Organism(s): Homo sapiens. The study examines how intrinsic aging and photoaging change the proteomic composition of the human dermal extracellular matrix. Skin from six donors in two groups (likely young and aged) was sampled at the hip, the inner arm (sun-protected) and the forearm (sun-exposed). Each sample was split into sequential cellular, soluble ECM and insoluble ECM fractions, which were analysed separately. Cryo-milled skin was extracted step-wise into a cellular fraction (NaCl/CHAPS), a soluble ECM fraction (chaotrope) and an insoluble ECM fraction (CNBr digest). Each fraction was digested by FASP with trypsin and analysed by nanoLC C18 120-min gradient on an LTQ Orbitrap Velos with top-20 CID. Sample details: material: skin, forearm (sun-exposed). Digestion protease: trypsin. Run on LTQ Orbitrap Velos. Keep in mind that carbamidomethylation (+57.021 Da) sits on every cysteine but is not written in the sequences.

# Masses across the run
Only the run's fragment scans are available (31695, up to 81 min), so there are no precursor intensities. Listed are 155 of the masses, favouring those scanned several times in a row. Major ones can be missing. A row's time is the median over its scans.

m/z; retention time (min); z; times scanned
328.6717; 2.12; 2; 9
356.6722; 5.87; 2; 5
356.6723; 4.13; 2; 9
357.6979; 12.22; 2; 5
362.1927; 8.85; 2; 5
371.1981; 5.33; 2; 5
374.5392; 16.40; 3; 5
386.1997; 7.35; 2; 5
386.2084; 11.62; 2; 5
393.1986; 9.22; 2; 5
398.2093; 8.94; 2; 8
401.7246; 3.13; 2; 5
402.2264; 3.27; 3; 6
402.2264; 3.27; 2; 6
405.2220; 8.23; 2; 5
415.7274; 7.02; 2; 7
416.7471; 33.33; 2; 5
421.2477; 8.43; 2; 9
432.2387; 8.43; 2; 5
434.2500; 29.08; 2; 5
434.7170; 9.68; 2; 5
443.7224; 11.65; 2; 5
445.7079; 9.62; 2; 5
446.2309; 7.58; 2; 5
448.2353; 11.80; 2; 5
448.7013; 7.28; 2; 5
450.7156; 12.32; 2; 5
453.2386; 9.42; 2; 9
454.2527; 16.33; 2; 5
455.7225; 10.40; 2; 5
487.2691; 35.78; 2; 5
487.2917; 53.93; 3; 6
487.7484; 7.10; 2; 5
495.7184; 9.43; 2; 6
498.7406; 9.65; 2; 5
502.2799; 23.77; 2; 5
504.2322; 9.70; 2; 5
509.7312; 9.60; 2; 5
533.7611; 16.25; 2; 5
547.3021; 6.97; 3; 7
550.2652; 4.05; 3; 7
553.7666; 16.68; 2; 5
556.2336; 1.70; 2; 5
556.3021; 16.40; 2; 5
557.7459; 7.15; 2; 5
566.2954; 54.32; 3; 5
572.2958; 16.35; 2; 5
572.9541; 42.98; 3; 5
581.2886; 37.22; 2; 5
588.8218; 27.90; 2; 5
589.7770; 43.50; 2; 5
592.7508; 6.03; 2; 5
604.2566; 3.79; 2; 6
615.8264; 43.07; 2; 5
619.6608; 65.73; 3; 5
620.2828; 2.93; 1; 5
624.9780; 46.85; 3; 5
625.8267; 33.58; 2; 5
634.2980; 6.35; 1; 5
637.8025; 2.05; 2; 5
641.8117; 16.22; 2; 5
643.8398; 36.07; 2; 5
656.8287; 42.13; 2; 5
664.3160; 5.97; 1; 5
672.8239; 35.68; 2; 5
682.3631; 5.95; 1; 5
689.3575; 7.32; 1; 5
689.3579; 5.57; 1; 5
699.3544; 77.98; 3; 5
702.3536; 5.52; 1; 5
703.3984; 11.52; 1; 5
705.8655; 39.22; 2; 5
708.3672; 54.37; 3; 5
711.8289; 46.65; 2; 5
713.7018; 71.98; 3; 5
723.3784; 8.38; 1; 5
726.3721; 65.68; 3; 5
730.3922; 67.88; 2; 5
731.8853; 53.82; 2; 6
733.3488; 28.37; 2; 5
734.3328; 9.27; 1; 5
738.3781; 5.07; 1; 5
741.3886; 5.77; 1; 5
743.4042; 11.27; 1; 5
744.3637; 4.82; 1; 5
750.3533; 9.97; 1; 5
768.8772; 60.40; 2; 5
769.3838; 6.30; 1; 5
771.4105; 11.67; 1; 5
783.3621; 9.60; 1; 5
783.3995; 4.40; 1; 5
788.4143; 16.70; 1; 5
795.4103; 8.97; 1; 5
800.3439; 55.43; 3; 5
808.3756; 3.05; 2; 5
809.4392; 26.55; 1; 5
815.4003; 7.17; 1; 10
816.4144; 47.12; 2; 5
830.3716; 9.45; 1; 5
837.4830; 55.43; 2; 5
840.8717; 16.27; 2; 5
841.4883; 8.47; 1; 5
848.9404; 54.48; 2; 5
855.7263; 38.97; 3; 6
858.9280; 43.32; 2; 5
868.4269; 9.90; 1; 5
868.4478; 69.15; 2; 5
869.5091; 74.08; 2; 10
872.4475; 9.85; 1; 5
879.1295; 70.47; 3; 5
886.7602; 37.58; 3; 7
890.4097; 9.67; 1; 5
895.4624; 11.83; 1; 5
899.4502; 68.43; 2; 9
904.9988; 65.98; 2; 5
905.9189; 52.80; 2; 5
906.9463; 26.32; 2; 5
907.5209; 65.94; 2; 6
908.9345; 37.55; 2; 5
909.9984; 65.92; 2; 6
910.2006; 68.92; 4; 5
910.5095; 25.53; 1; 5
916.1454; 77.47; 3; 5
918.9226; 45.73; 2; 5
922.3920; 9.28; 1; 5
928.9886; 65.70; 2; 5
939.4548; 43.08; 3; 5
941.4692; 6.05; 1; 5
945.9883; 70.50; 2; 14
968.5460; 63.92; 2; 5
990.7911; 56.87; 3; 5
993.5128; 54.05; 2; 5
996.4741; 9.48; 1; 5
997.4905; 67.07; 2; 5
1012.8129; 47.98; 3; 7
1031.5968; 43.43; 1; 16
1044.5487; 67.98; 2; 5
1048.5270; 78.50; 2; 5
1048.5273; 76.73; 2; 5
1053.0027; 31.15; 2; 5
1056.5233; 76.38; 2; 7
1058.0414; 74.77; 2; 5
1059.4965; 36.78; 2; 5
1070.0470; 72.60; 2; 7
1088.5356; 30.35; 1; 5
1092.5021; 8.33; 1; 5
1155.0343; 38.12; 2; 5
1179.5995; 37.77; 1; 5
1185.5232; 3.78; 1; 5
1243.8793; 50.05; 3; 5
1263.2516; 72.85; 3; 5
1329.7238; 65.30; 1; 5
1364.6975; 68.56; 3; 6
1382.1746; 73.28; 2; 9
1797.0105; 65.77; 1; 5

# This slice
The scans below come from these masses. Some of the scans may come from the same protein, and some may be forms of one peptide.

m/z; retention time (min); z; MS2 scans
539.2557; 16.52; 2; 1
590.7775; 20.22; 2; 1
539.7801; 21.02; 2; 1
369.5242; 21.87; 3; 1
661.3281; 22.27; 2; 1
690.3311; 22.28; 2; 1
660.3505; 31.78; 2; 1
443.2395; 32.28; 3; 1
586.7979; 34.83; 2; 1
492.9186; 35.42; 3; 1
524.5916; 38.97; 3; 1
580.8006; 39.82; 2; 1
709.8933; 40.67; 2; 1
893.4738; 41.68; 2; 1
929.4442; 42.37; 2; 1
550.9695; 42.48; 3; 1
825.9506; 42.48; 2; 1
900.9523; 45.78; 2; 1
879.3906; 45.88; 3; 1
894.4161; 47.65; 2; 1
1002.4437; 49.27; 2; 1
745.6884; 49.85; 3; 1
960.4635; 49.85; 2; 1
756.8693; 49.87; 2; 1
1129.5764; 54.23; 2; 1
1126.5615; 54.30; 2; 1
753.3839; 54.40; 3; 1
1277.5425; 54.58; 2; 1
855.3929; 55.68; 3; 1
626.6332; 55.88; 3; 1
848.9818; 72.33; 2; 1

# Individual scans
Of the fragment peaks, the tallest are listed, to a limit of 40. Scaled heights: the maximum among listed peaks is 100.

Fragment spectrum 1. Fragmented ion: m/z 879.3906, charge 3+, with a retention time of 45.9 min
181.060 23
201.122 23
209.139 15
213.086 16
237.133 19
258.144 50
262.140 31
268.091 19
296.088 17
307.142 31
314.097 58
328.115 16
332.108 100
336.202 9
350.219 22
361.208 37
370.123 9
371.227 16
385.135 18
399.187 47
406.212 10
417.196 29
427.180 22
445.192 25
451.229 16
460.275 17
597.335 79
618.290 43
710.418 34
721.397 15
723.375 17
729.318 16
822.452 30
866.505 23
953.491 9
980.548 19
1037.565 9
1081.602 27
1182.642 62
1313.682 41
Match: SGIIVGPDDSAVDMDECKEPDVCK
Chance of being right: 0.60
Runners-up: another sequence or form (prob. 0.40)
Peak annotations:
258.144,b3
618.290,y5
307.142,y2
729.318,y6-H2O
371.227,b4
721.397,b8-H2O
406.212,y3

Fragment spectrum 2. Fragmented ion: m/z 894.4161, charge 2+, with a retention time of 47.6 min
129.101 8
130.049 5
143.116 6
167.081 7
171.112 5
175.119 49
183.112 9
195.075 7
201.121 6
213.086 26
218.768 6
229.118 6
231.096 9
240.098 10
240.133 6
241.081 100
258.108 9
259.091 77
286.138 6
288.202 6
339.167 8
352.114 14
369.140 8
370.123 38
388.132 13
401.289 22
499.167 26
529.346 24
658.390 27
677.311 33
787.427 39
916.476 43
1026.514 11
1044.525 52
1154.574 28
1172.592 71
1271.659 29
Match: EEEEVQQEEEQLLR
Chance of being right: 0.99
Runners-up: nothing close
Peak annotations:
241.081,b2-H2O
259.091,b2
1172.592,y9
1044.525,y8
175.119,y1
916.476,y7
787.427,y6
370.123,b3-H2O
1271.659,y10
1154.574,y9-H2O
658.390,y5
499.167,b4-H2O
529.346,y4
401.289,y3
388.132,b3
1026.514,y8-H2O
240.098,int(QE-H2O)
231.096,a2
258.108,int(QE)
229.118,int(EV)
288.202,y2
201.121,int(EV-CO)

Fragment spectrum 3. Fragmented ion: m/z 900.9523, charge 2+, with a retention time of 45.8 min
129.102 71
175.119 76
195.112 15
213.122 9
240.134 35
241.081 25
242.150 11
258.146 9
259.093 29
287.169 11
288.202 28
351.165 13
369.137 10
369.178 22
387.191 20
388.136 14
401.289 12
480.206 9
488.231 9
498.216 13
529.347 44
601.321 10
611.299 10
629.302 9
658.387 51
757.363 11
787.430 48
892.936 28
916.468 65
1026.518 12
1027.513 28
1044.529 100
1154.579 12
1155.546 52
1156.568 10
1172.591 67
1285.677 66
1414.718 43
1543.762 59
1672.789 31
Match: KEEELQQEEEQLLR
Chance of being right: 0.99
Runners-up: nothing close
Peak annotations:
1044.529,y8
175.119,y1
1172.591,y9
1285.677,y10
916.468,y7
1543.762,y12
1155.546,y9-NH3
658.387,y5
787.430,y6
529.347,y4
1414.718,y11
240.134,b2-H2O
1672.789,y13
259.093,int(EE)
1027.513,y8-NH3
288.202,y2
241.081,int(EE-H2O)
369.178,b3-H2O
387.191,b3
388.136,int(EEE)
498.216,b4-H2O
401.289,y3
1026.518,y8-H2O
1154.579,y9-H2O
757.363,b6
242.150,int(LQ)
611.299,b5-H2O
601.321,a5
258.146,b2
629.302,b5

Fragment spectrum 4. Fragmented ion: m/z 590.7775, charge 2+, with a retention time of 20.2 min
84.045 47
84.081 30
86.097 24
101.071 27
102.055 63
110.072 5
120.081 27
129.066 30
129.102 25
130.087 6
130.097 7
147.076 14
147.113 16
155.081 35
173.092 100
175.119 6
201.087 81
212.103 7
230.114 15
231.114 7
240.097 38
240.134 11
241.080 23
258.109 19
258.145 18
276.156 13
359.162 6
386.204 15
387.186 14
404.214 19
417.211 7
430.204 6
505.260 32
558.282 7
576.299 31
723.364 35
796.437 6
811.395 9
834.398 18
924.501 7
Match: AEEQFATQEK
Chance of being right: 0.99
Runners-up: nothing close
Peak annotations:
173.092,a2
201.087,b2
102.055,Imm-E
84.045,Imm-E-H2O
240.097,int(EQ-H2O)
723.364,y6
505.260,y4
576.299,y5
84.081,Imm-K-NH3
101.071,Imm-Q
120.081,Imm-F
129.102,y1-H2O
404.214,y3
258.109,int(EQ)
834.398,y7-NH3
258.145,y2-H2O
147.113,y1
386.204,y3-H2O
230.114,int(TQ)
387.186,y3-NH3
276.156,y2
558.282,y5-H2O
417.211,y7-H2O^2
212.103,int(TQ-H2O)
130.087,y1-NH3

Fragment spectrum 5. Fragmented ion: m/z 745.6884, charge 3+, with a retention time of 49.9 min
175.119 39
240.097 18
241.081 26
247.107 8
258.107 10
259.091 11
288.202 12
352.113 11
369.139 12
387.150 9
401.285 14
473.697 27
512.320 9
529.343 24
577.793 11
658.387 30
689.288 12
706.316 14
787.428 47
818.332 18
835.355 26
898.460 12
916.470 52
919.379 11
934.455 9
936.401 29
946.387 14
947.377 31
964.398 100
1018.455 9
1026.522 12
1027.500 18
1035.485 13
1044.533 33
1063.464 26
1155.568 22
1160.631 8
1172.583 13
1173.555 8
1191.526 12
Compared with scan 2, the neutral mass is about 447.23 Da heavier. Recurring here: that scan's y2, y3, y4, y5, y6, y7, y8 and y9. Shifted by that mass: that scan's b2 to 706.316 (b5 here), b3 to 835.355 (b6 here).
Match: QYREEEEVQQEEEQLLR
Chance of being right: 0.99
Runners-up: nothing close
Peak annotations:
964.398,b7
916.470,y7
787.428,y6
175.119,y1
1044.533,y8
947.377,b7-NH3
658.387,y5
936.401,a7
473.697,b7-H2O^2
835.355,b6
241.081,int(EE-H2O)
1063.464,b8
529.343,y4
1155.568,y9-NH3
240.097,int(QE-H2O)
818.332,b6-NH3
1027.500,y8-NH3
946.387,b7-H2O
706.316,b5
401.285,y3
1172.583,y9
288.202,y2
898.460,y7-H2O
369.139,int(QEE-H2O)
689.288,b5-NH3
1191.526,b9
1026.522,y8-H2O
577.793,y9-H2O^2
259.091,int(EE)
258.107,int(QE)
512.320,y4-NH3
387.150,int(QEE)

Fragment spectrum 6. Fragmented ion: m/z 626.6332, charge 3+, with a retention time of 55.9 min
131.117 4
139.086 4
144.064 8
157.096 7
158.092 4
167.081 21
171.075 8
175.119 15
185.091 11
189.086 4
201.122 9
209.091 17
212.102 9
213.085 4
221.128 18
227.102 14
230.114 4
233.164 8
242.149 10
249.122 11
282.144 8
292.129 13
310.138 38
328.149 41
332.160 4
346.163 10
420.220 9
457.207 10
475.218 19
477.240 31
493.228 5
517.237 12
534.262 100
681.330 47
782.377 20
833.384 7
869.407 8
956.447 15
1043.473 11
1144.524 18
Match: (ac)-TTTFLQTSSSTFGGGSTR
Chance of being right: 0.99
Runners-up: nothing close
Peak annotations:
534.262,y6
681.330,y7
328.149,b3-H2O
477.240,y5
782.377,y8
475.218,b4-H2O
221.128,int(TF-CO)
1144.524,y12
175.119,y1
956.447,y10
227.102,b2-H2O
517.237,y6-NH3
1043.473,y11
249.122,int(TF)
346.163,b3
242.149,int(LQ)
212.102,int(QT-H2O)
420.220,y4
144.064,b1
869.407,y9
171.075,int(TS-H2O)
493.228,b4
158.092,y1-NH3
332.160,y7-H2O^2
189.086,int(TS)
230.114,int(QT)

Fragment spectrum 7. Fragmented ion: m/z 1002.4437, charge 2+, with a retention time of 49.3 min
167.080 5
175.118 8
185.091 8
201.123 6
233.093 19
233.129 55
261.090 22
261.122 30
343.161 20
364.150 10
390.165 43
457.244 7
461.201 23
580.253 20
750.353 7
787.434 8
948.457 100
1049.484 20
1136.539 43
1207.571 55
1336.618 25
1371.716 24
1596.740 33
Match: EMFPYEASTPTGISASCR
Chance of being right: 0.99
Runners-up: nothing close
Peak annotations:
948.457,y9
1207.571,y12
233.129,int(PY-CO)
390.165,int(PYE)
1136.539,y11
1596.740,y15
261.122,int(PY)
1336.618,y13
461.201,int(PYEA)
261.090,b2
1049.484,y10
580.253,y5
233.093,a2
364.150,int(YEA)
175.118,y1
750.353,y7
201.123,int(IS)

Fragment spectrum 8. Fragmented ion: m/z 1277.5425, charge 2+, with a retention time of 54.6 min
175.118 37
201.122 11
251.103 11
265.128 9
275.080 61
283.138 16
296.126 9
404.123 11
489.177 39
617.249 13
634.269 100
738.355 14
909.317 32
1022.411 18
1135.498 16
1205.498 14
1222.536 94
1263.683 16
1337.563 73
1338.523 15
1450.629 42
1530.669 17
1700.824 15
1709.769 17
Match: NCVDINECVLN(deam)SLLCDNGQCR
Chance of being right: 0.99
Runners-up: nothing close
Peak annotations:
634.269,y5
1222.536,y10
1337.563,y11
275.080,b2
1450.629,y12
489.177,b4
175.118,y1
909.317,y7
1022.411,y8
1709.769,y14
1135.498,y9
1205.498,y10-NH3
617.249,y5-NH3
404.123,int(NEC)
201.122,int(SL)

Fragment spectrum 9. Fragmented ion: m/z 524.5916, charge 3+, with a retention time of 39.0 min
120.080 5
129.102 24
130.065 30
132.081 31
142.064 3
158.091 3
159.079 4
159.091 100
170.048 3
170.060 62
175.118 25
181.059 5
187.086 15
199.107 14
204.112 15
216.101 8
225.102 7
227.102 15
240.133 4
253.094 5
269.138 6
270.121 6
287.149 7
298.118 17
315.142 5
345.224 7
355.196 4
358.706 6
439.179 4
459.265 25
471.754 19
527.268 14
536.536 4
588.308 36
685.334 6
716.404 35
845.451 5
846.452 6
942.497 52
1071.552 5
Match: WQWEPEKENAVR
Chance of being right: 0.99
Runners-up: nothing close
Peak annotations:
159.091,Imm-W
942.497,y8
588.308,y5
716.404,y6
459.265,y4
175.118,y1
471.754,y8^2
298.118,b2-NH3
227.102,int(EP)
199.107,int(EP-CO)
527.268,y9-H2O^2
345.224,y3
287.149,a2
358.706,y6^2
1071.552,y9
315.142,b2
845.451,y7
355.196,int(PEK)
158.091,y1-NH3

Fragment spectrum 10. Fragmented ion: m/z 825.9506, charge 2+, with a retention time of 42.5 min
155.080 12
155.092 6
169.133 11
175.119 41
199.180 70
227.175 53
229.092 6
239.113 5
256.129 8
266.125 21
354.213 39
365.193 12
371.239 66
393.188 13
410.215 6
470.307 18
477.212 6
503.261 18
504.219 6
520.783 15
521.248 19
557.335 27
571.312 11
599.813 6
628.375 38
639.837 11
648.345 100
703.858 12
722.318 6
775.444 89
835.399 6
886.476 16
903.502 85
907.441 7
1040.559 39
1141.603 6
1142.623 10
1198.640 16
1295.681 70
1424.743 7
Match: LLEPGTHQFASVPVR
Chance of being right: 0.99
Runners-up: nothing close
Peak annotations:
648.345,y12^2
775.444,y7
903.502,y8
1295.681,y12
199.180,a2
371.239,y3
227.175,b2
175.119,y1
354.213,y3-NH3
1040.559,y9
628.375,y6
557.335,y5
266.125,int(HQ)
521.248,int(PGTHQ)
470.307,y4
503.261,b9-H2O^2
1198.640,y11
886.476,y8-NH3
520.783,y9^2
393.188,int(PGTH)
155.080,int(PG)
703.858,y13-H2O^2
639.837,y12-NH3^2
571.312,y10^2
256.129,int(PGT)
599.813,y11^2
1141.603,y10
239.113,int(TH)

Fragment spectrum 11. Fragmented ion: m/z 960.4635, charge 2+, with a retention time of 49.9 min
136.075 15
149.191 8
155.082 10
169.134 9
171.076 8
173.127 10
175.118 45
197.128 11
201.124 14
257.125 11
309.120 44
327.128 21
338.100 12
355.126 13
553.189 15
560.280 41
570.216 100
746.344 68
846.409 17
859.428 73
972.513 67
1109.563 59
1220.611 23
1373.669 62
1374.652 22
Match: (pyro)-QSQQDLQHLLGEQQER
Chance of being right: 0.99
Runners-up: nothing close
Peak annotations:
570.216,b5
859.428,y7
746.344,y6
972.513,y8
1109.563,y9
175.118,y1
309.120,b3-H2O
560.280,y4
1220.611,y10-NH3
327.128,b3
553.189,b5-NH3
257.125,int(QQ)
171.076,a2

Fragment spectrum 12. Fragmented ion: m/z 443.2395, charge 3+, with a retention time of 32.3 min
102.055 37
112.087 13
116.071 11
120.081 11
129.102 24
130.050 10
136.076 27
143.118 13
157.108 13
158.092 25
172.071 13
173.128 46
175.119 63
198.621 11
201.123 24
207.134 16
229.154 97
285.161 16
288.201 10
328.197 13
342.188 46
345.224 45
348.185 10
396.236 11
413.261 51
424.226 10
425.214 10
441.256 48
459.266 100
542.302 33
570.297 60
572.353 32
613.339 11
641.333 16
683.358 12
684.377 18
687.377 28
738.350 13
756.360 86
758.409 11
Match: RQGVEADINGLR
Chance of being right: 0.99
Runners-up: nothing close
Peak annotations:
459.266,y4
756.360,b7
175.119,y1
570.297,b5
413.261,a4
441.256,b4
342.188,b3
345.224,y3
102.055,Imm-E
542.302,a5
572.353,y5
687.377,y6
158.092,y1-NH3
641.333,b6
172.071,int(NG)
112.087,Imm-R-NH3
328.197,y3-NH3
738.350,b7-H2O
157.108,y1-H2O
758.409,y7
613.339,a6
288.201,y2
424.226,b4-NH3

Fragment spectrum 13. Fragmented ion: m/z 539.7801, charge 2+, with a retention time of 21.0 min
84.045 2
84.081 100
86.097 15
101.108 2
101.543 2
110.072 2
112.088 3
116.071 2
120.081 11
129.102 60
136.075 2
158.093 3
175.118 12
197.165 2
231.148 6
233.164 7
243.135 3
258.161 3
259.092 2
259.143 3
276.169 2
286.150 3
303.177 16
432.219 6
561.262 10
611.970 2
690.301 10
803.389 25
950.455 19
Match: KFLEEEQR
Chance of being right: 0.99
Runners-up: nothing close
Peak annotations:
84.081,Imm-K-NH3
803.389,y6
950.455,y7
303.177,y2
86.097,Imm-L/I
175.118,y1
120.081,Imm-F
690.301,y5
561.262,y4
432.219,y3
243.135,int(LE)
259.143,b2-NH3
286.150,y2-NH3
112.088,Imm-R-NH3
158.093,y1-NH3
258.161,b2-H2O
101.108,a1
84.045,Imm-E-H2O
259.092,int(EE)
276.169,b2

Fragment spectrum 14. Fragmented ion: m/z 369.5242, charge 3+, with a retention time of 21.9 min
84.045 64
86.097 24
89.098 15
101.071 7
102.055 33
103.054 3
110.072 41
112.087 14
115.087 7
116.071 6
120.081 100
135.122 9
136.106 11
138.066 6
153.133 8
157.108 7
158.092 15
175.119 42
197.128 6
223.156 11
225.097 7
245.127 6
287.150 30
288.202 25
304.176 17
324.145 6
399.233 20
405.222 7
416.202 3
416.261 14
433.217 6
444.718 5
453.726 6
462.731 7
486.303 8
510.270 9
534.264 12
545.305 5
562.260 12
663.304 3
Match: FREEEQLR
Chance of being right: 0.99
Runners-up: nothing close
Peak annotations:
120.081,Imm-F
84.045,Imm-E-H2O
175.119,y1
102.055,Imm-E
287.150,b2-NH3
288.202,y2
86.097,Imm-L/I
399.233,y3-NH3
304.176,b2
158.092,y1-NH3
416.261,y3
112.087,Imm-R-NH3
534.264,a4
562.260,b4
157.108,y1-H2O
101.071,Imm-Q
405.222,a3
433.217,b3
545.305,y4

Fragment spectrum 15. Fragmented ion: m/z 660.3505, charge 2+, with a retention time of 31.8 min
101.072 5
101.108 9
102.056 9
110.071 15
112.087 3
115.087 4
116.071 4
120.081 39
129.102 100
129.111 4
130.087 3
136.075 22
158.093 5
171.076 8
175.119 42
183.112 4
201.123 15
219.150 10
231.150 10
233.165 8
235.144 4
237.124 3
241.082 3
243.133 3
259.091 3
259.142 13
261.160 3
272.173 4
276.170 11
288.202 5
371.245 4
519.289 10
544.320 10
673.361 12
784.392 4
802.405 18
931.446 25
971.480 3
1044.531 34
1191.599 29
Match: KFLEEEQQLR
Chance of being right: 0.99
Runners-up: nothing close
Peak annotations:
175.119,y1
120.081,Imm-F
1044.531,y8
1191.599,y9
931.446,y7
802.405,y6
259.142,b2-NH3
673.361,y5
276.170,b2
544.320,y4
102.056,Imm-E
101.108,a1
233.165,int(FL-CO)
288.202,y2
158.093,y1-NH3
101.072,Imm-Q
371.245,b3-H2O
784.392,y6-H2O
112.087,Imm-R-NH3
259.091,int(EE)
261.160,int(FL)
243.133,int(LE)
241.082,int(EE-H2O)

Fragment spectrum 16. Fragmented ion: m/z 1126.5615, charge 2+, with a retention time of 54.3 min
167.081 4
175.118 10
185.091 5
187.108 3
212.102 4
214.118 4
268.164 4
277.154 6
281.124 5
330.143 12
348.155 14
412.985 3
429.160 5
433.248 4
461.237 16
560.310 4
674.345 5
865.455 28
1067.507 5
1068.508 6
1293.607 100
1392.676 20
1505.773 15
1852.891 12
Match: VSVNPSYLVPESDYTNNVVR
Chance of being right: 0.90
Runners-up: nothing close
Peak annotations:
1293.607,y11
865.455,y7
1392.676,y12
461.237,int(PSYL)
1505.773,y13
348.155,int(PSY)
330.143,int(TNN)
1852.891,y16
175.118,y1
277.154,int(YL)
1068.508,y19-NH3^2
185.091,int(PS)
1067.507,y9
429.160,int(PESD)
268.164,b3-H2O
560.310,int(PSYLV)
212.102,int(NP)
167.081,int(PS-H2O)
214.118,int(VN)
187.108,b2

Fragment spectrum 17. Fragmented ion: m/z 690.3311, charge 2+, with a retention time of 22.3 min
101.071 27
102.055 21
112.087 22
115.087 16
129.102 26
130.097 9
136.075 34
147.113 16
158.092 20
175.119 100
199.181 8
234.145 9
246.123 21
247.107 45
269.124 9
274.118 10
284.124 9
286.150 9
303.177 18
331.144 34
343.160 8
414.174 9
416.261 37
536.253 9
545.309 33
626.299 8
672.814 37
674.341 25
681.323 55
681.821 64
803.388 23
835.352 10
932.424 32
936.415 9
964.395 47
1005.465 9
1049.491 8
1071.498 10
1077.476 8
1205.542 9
Match: QYREEEELQR
Chance of being right: 0.99
Runners-up: nothing close
Peak annotations:
175.119,y1
681.821,p-NH3^2
681.323,p-H2O^2
964.395,b7
416.261,y3
136.075,Imm-Y
545.309,y4
932.424,y7
101.071,a1
674.341,y5
803.388,y6
112.087,Imm-R-NH3
102.055,Imm-E
158.092,y1-NH3
303.177,y2
274.118,b2-H2O
1071.498,y8-NH3
835.352,b6
1205.542,b9
286.150,y2-NH3
536.253,y8-NH3^2
1077.476,b8
1049.491,a8
626.299,y9^2

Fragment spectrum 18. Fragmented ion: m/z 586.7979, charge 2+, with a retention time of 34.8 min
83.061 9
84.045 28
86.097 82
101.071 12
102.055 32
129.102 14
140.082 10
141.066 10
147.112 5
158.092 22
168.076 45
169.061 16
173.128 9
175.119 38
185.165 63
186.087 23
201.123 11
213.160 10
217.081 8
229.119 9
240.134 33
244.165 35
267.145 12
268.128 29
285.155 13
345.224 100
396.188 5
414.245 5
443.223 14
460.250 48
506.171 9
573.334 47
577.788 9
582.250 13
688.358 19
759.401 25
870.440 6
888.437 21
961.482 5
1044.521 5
Match: QGVEADIN(deam)GLR
Chance of being right: 0.99
Runners-up: nothing close
Peak annotations:
345.224,y3
86.097,Imm-L/I
460.250,y4
573.334,y5
168.076,b2-H2O
175.119,y1
102.055,Imm-E
268.128,b3-NH3
84.045,Imm-E-H2O
759.401,y7
186.087,b2
158.092,a2
888.437,y8
688.358,y6
169.061,b2-NH3
443.223,y4-NH3
582.250,b6-H2O
285.155,b3
101.071,a1
267.145,b3-H2O
201.123,int(VE-CO)
577.788,p-H2O^2
229.119,int(VE)
1044.521,y10
396.188,b4-H2O

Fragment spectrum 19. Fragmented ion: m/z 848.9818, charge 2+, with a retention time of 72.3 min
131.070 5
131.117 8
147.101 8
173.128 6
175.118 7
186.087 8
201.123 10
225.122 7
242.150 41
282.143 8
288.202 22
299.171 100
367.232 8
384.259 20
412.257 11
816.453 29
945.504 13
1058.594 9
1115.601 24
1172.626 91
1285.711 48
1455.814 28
Match: IQGLIGGLEAQLSELR
Chance of being right: 0.99
Runners-up: nothing close
Peak annotations:
299.171,b3
1172.626,y11
1285.711,y12
242.150,b2
816.453,y7
1455.814,y14
1115.601,y10
288.202,y2
384.259,a4
945.504,y8
412.257,b4
201.123,int(LS)
1058.594,y9
282.143,b3-NH3
186.087,int(QG)
225.122,b2-NH3
175.118,y1
173.128,int(LS-CO)

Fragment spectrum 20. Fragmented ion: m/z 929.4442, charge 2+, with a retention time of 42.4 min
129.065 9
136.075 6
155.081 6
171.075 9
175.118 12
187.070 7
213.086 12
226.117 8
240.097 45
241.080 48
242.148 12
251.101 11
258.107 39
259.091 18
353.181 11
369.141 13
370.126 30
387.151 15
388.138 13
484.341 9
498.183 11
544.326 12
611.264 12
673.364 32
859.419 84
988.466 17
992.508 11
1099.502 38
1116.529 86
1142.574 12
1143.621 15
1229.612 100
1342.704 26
Match: EEEQLLQEGEEQQLR
Chance of being right: 0.99
Runners-up: nothing close
Peak annotations:
1229.612,y10
1116.529,y9
859.419,y7
241.080,b2-H2O
240.097,int(EQ-H2O)
258.107,int(EQ)
1099.502,y9-NH3
673.364,y5
370.126,b3-H2O
1342.704,y11
259.091,b2
988.466,y8
387.151,int(EEQ)
388.138,b3
369.141,int(EEQ-H2O)
175.118,y1
242.148,int(QL)
611.264,b5-H2O
544.326,y4
498.183,b4-H2O
187.070,int(EG)

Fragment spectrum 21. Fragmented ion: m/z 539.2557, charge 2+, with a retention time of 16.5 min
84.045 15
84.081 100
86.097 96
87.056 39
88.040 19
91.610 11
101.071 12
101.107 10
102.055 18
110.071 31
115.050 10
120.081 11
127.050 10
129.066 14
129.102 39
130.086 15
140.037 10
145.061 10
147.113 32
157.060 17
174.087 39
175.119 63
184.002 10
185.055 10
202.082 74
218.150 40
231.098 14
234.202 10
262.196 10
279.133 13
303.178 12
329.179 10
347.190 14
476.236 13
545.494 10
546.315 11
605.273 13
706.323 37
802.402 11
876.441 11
Match: NSGLTEEEAK
Chance of being right: 0.99
Runners-up: nothing close
Peak annotations:
84.081,Imm-K-NH3
86.097,Imm-L/I
202.082,b2
218.150,y2
87.056,a1
174.087,a2
129.102,y1-H2O
706.323,y6
147.113,y1
102.055,Imm-E
130.086,y1-NH3
84.045,Imm-E-H2O
231.098,int(TE)
347.190,y3
476.236,y4
605.273,y5
876.441,y8
329.179,y3-H2O
145.061,int(SG)
185.055,b2-NH3
127.050,int(SG-H2O)
101.107,Imm-K

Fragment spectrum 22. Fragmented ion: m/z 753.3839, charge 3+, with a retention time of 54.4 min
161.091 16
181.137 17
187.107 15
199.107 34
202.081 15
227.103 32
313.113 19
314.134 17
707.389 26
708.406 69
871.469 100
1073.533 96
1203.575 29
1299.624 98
Relative to scan 16, this peptide measures about 6.02 Da heavier. Recurring here: that scan's b2. Moved by the same mass: that scan's y1 to 181.137, y7 to 871.469, y9 to 1073.533, y11 to 1299.624.
Match: VSVNPSYLVPESDYTNNVVR(+6)
Chance of being right: 0.90
Runners-up: nothing close
Peak annotations:
871.469,y7
1299.624,y11
1073.533,y9
708.406,y6
199.107,int(PE-CO)
227.103,int(PE)
314.134,int(PES)
181.137,y1
187.107,b2

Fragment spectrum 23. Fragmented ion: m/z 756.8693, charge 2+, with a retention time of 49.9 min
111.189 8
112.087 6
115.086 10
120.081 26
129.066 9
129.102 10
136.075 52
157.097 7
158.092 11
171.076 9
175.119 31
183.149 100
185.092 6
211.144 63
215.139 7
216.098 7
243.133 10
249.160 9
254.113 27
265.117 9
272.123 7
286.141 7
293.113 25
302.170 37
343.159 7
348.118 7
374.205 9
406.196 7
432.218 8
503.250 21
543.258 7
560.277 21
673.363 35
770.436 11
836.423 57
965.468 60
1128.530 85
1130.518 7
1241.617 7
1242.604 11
Match: SSPLYEYIQEQR
Chance of being right: 0.99
Runners-up: nothing close
Peak annotations:
183.149,int(PL-CO)
1128.530,y8
211.144,int(PL)
965.468,y7
836.423,y6
136.075,Imm-Y
673.363,y5
175.119,y1
254.113,b3-H2O
293.113,int(YE)
503.250,int(PLYE)
560.277,y4
158.092,y1-NH3
265.117,int(YE-CO)
374.205,int(PLY)
432.218,y3
157.097,int(SP-CO)
1241.617,y9
406.196,int(LYE)
272.123,b3
112.087,Imm-R-NH3
185.092,int(SP)

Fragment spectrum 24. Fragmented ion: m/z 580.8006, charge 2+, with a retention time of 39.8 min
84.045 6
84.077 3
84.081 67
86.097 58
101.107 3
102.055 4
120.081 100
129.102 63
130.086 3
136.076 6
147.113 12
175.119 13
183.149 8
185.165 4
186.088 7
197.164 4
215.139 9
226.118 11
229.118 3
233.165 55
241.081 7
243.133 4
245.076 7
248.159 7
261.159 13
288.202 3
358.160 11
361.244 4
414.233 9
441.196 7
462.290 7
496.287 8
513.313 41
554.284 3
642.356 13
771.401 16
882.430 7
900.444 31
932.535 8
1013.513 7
Match: FLEEEPQLR
Chance of being right: 0.99
Runners-up: nothing close
Peak annotations:
120.081,Imm-F
86.097,Imm-L/I
233.165,a2
513.313,y4
900.444,y7
771.401,y6
642.356,y5
261.159,b2
175.119,y1
226.118,int(PQ)
215.139,int(LE-CO)
496.287,y4-NH3
882.430,y7-H2O
1013.513,y8
84.045,Imm-E-H2O
102.055,Imm-E
243.133,int(LE)
288.202,y2

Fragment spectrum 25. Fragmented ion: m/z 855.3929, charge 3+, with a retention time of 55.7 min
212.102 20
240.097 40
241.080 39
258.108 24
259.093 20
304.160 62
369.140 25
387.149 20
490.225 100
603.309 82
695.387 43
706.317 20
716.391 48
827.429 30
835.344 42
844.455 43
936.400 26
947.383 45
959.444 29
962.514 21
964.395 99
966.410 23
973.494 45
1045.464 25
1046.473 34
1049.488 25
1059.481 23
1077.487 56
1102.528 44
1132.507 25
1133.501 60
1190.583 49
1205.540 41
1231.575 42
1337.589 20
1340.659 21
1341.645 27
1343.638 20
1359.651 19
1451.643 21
Match: QYREEEELQQEEEQLLGEER
Chance of being right: 0.99
Runners-up: nothing close
Peak annotations:
490.225,y4
964.395,b7
603.309,y5
304.160,y2
1077.487,b8
716.391,y6
973.494,y8
947.383,b7-NH3
1102.528,y9
844.455,y7
1231.575,y10
835.344,b6
1205.540,b9
240.097,int(QE-H2O)
241.080,int(EE-H2O)
827.429,y7-NH3
1341.645,y11-H2O
936.400,a7
369.140,int(QEE-H2O)
1049.488,a8
258.108,int(QE)
1059.481,b8-H2O
259.093,int(EE)
706.317,b5
387.149,int(QEE)
1359.651,y11

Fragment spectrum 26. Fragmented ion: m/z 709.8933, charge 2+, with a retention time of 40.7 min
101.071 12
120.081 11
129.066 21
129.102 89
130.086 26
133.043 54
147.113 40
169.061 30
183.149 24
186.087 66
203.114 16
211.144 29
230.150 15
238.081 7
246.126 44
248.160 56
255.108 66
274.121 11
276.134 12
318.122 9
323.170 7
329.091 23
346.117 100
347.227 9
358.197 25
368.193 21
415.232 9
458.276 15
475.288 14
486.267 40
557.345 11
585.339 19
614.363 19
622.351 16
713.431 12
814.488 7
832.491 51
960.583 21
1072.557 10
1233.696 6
Match: GQCIKPLFGAVTK
Chance of being right: 0.99
Runners-up: nothing close
Peak annotations:
346.117,b3
129.102,y1-H2O
186.087,b2
248.160,y2
133.043,Imm-C(cam)
832.491,y8
246.126,int(CI-CO)
147.113,y1
486.267,int(PLFGA)
169.061,b2-NH3
211.144,int(PL)
130.086,y1-NH3
183.149,int(PL-CO)
329.091,b3-NH3
960.583,y9
129.066,int(GA)
585.339,int(PLFGAV)
622.351,y6
230.150,y2-H2O
475.288,y5
101.071,Imm-Q
276.134,int(FGA)
274.121,int(CI)
120.081,Imm-F
1072.557,b10
347.227,y3
318.122,a3
415.232,int(PLFG)
814.488,y8-H2O
1233.696,y11

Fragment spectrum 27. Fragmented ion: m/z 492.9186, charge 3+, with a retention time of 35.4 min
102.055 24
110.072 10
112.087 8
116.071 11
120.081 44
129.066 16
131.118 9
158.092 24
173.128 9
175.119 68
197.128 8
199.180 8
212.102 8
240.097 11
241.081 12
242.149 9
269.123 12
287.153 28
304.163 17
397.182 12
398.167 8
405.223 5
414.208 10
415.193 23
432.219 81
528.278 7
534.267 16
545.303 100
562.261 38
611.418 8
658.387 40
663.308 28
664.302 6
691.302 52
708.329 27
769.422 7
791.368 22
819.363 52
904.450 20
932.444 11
Match: FREEEQLLQER
Chance of being right: 0.99
Runners-up: nothing close
Peak annotations:
545.303,y4
432.219,y3
175.119,y1
819.363,b6
691.302,b5
120.081,Imm-F
658.387,y5
562.261,b4
663.308,a5
287.153,b2-NH3
158.092,y1-NH3
102.055,Imm-E
415.193,y3-NH3
791.368,a6
904.450,a7
304.163,y2
534.267,a4
932.444,b7
414.208,y3-H2O
242.149,int(QL)
112.087,Imm-R-NH3
769.422,y6-NH3
528.278,y4-NH3
405.223,a3

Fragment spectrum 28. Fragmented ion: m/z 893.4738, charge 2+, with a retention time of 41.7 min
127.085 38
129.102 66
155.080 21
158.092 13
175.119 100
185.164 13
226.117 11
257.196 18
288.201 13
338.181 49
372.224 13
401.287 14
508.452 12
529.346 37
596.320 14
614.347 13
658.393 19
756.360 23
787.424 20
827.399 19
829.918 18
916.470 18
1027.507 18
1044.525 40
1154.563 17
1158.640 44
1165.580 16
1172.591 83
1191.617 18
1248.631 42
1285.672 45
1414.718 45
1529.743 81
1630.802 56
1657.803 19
Match: KKDELQQEEEQLLR
Chance of being right: 0.99
Runners-up: nothing close
Peak annotations:
175.119,y1
1172.591,y9
1529.743,y12
1414.718,y11
1285.672,y10
1044.525,y8
529.346,y4
756.360,y12-H2O^2
787.424,y6
658.393,y5
1027.507,y8-NH3
257.196,b2
916.470,y7
1154.563,y9-H2O
401.287,y3
372.224,b3
288.201,y2
614.347,b5
158.092,y1-NH3
Probably mixed in: GPPGPMGPPGLAGPPGESGR/2 at m/z 892.94, with b2 155.080, y9 827.399, y13 1191.617, y14 1248.631, y18 1630.802

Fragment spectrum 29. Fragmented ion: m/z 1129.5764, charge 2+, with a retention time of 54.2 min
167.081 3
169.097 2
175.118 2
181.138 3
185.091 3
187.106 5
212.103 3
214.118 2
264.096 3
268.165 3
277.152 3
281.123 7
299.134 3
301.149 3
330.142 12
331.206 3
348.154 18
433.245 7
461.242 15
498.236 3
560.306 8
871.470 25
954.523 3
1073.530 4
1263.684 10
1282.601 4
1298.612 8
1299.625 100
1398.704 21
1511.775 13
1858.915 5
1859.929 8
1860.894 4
Same neutral mass as scan 22, in a different charge state and at about the same time. Recurring here: that scan's b2, y1, y7, y9 and y11.
Match: VSVNPSYLVPESDYTNNVVR(+6)
Chance of being right: 0.90
Runners-up: nothing close
Peak annotations:
1299.625,y11
871.470,y7
1398.704,y12
348.154,int(PSY)
1511.775,y13
330.142,int(TNN)
1859.929,y16 isotope
560.306,int(PSYLV)
281.123,int(NPS-H2O)
1858.915,y16
187.106,b2
1073.530,y9
1282.601,y11-NH3
185.091,int(PS)
301.149,int(SVN)
181.138,y1
268.165,b3-H2O
277.152,int(YL)
212.103,int(NP)
167.081,int(PS-H2O)
299.134,int(NPS)
214.118,int(VN)
169.097,b2-H2O

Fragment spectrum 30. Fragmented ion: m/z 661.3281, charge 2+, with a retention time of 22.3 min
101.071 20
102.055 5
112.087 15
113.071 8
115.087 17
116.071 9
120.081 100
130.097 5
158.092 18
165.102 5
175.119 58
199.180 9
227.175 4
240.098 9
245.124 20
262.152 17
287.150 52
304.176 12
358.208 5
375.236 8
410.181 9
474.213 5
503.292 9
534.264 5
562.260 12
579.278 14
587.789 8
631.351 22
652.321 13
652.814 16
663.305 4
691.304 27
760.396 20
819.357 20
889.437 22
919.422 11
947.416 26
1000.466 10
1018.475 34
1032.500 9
Match: FREEEQQLSR
Chance of being right: 0.99
Runners-up: nothing close
Peak annotations:
120.081,Imm-F
175.119,y1
287.150,b2-NH3
1018.475,y8
691.304,b5
947.416,b7
631.351,y5
889.437,y7
101.071,Imm-Q
245.124,y2-NH3
819.357,b6
760.396,y6
158.092,y1-NH3
262.152,y2
652.814,p-NH3^2
112.087,Imm-R-NH3
579.278,y9-NH3^2
652.321,p-H2O^2
304.176,b2
562.260,b4
919.422,a7
1000.466,y8-H2O
410.181,b6^2
503.292,y4
375.236,y3
587.789,y9^2
102.055,Imm-E
474.213,b7^2
534.264,a4
358.208,y3-NH3
663.305,a5

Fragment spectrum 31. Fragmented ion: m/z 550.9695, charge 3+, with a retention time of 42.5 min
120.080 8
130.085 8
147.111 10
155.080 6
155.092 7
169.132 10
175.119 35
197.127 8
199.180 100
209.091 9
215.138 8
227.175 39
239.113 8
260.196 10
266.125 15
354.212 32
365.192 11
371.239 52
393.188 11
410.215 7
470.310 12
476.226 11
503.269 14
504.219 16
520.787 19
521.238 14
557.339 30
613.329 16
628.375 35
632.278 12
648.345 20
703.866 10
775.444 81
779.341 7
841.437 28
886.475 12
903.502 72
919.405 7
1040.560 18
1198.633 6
The same neutral mass as scan 10, at another charge and at about the same time. Recurring here: that scan's y5, y6, y7, y8, y9, y9^2, y11 and y12^2.
Match: LLEPGTHQFASVPVR
Chance of being right: 0.99
Runners-up: nothing close
Peak annotations:
199.180,a2
775.444,y7
903.502,y8
371.239,y3
227.175,b2
175.119,y1
628.375,y6
354.212,y3-NH3
557.339,y5
648.345,y12^2
520.787,y9^2
1040.560,y9
266.125,int(HQ)
470.310,y4
886.475,y8-NH3
393.188,int(PGTH)
703.866,y13-H2O^2
169.132,int(VP-CO)
197.127,int(VP)
120.080,Imm-F
239.113,int(TH)
155.080,int(PG)
1198.633,y11

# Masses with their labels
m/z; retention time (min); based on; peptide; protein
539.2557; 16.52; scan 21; NSGLTEEEAK; C6
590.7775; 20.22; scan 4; AEEQFATQEK; TCHH
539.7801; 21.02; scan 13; KFLEEEQR; TCHH
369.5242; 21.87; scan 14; FREEEQLR; TCHH
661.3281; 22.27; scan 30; FREEEQQLSR; TCHH
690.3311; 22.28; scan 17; QYREEEELQR; TCHH
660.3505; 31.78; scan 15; KFLEEEQQLR; TCHH
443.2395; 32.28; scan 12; RQGVEADINGLR; KRT15 (or a close relative)
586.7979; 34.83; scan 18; QGVEADIN(deam)GLR; KRT15 (or a close relative)
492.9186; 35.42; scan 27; FREEEQLLQER; TCHH
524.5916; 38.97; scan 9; WQWEPEKENAVR; TCHH
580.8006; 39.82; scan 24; FLEEEPQLR; TCHH
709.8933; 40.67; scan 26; GQCIKPLFGAVTK; FBN1
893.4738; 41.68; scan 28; KKDELQQEEEQLLR; TCHH
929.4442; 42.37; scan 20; EEEQLLQEGEEQQLR; TCHH
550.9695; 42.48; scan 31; LLEPGTHQFASVPVR; TCHH
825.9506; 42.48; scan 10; LLEPGTHQFASVPVR; TCHH
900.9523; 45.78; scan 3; KEEELQQEEEQLLR; TCHH
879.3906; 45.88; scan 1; SGIIVGPDDSAVDMDECKEPDVCK (uncertain); FBN1, if the peptide is right
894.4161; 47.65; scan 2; EEEEVQQEEEQLLR; TCHH
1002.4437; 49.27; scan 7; EMFPYEASTPTGISASCR; TMPO
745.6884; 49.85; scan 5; QYREEEEVQQEEEQLLR; TCHH
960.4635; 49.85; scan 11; (pyro)-QSQQDLQHLLGEQQER; TCHH
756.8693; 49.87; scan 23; SSPLYEYIQEQR; TCHH
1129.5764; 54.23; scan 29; VSVNPSYLVPESDYTNNVVR(+6); LOX
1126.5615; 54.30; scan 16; VSVNPSYLVPESDYTNNVVR; LOX
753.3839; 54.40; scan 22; VSVNPSYLVPESDYTNNVVR(+6); LOX
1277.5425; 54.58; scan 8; NCVDINECVLN(deam)SLLCDNGQCR; FBN1
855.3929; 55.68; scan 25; QYREEEELQQEEEQLLGEER; TCHH
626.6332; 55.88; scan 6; (ac)-TTTFLQTSSSTFGGGSTR; KRT15 (or a close relative)
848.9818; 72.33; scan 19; IQGLIGGLEAQLSELR; KRT15 (or a close relative)

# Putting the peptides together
- Scans 2, 3, 4, 5, 9, 10, 11, 13, 14, 15, 17, 20, 23, 24, 25, 27, 28, 30 and 31: 18 peptides of Trichohyalin (TCHH, Q07283). These scans cover residues 1022-1035, 1049-1068, 1082-1095, 1139-1155, 1198-1207, 1225-1236, 1262-1277, 1338-1348, 1375-1382, 1416-1425, 1447-1456, 1557-1564, 1645-1653, 1671-1685, 1847-1856 and 1912-1938 of its 1943 residues.
- Scans 6, 12, 18 and 19: 4 peptides of Keratin, type I cytoskeletal 15 (KRT15, P19012). These scans cover residues 2-19, 202-213 and 364-379 of its 456 residues. 2 of the peptides could also come from a close relative.
- Scans 8 and 26: 2 peptides of Fibrillin-1 (FBN1, P35555). These scans cover residues 668-680 and 762-782 of its 2871 residues. Scan 1 may belong here too.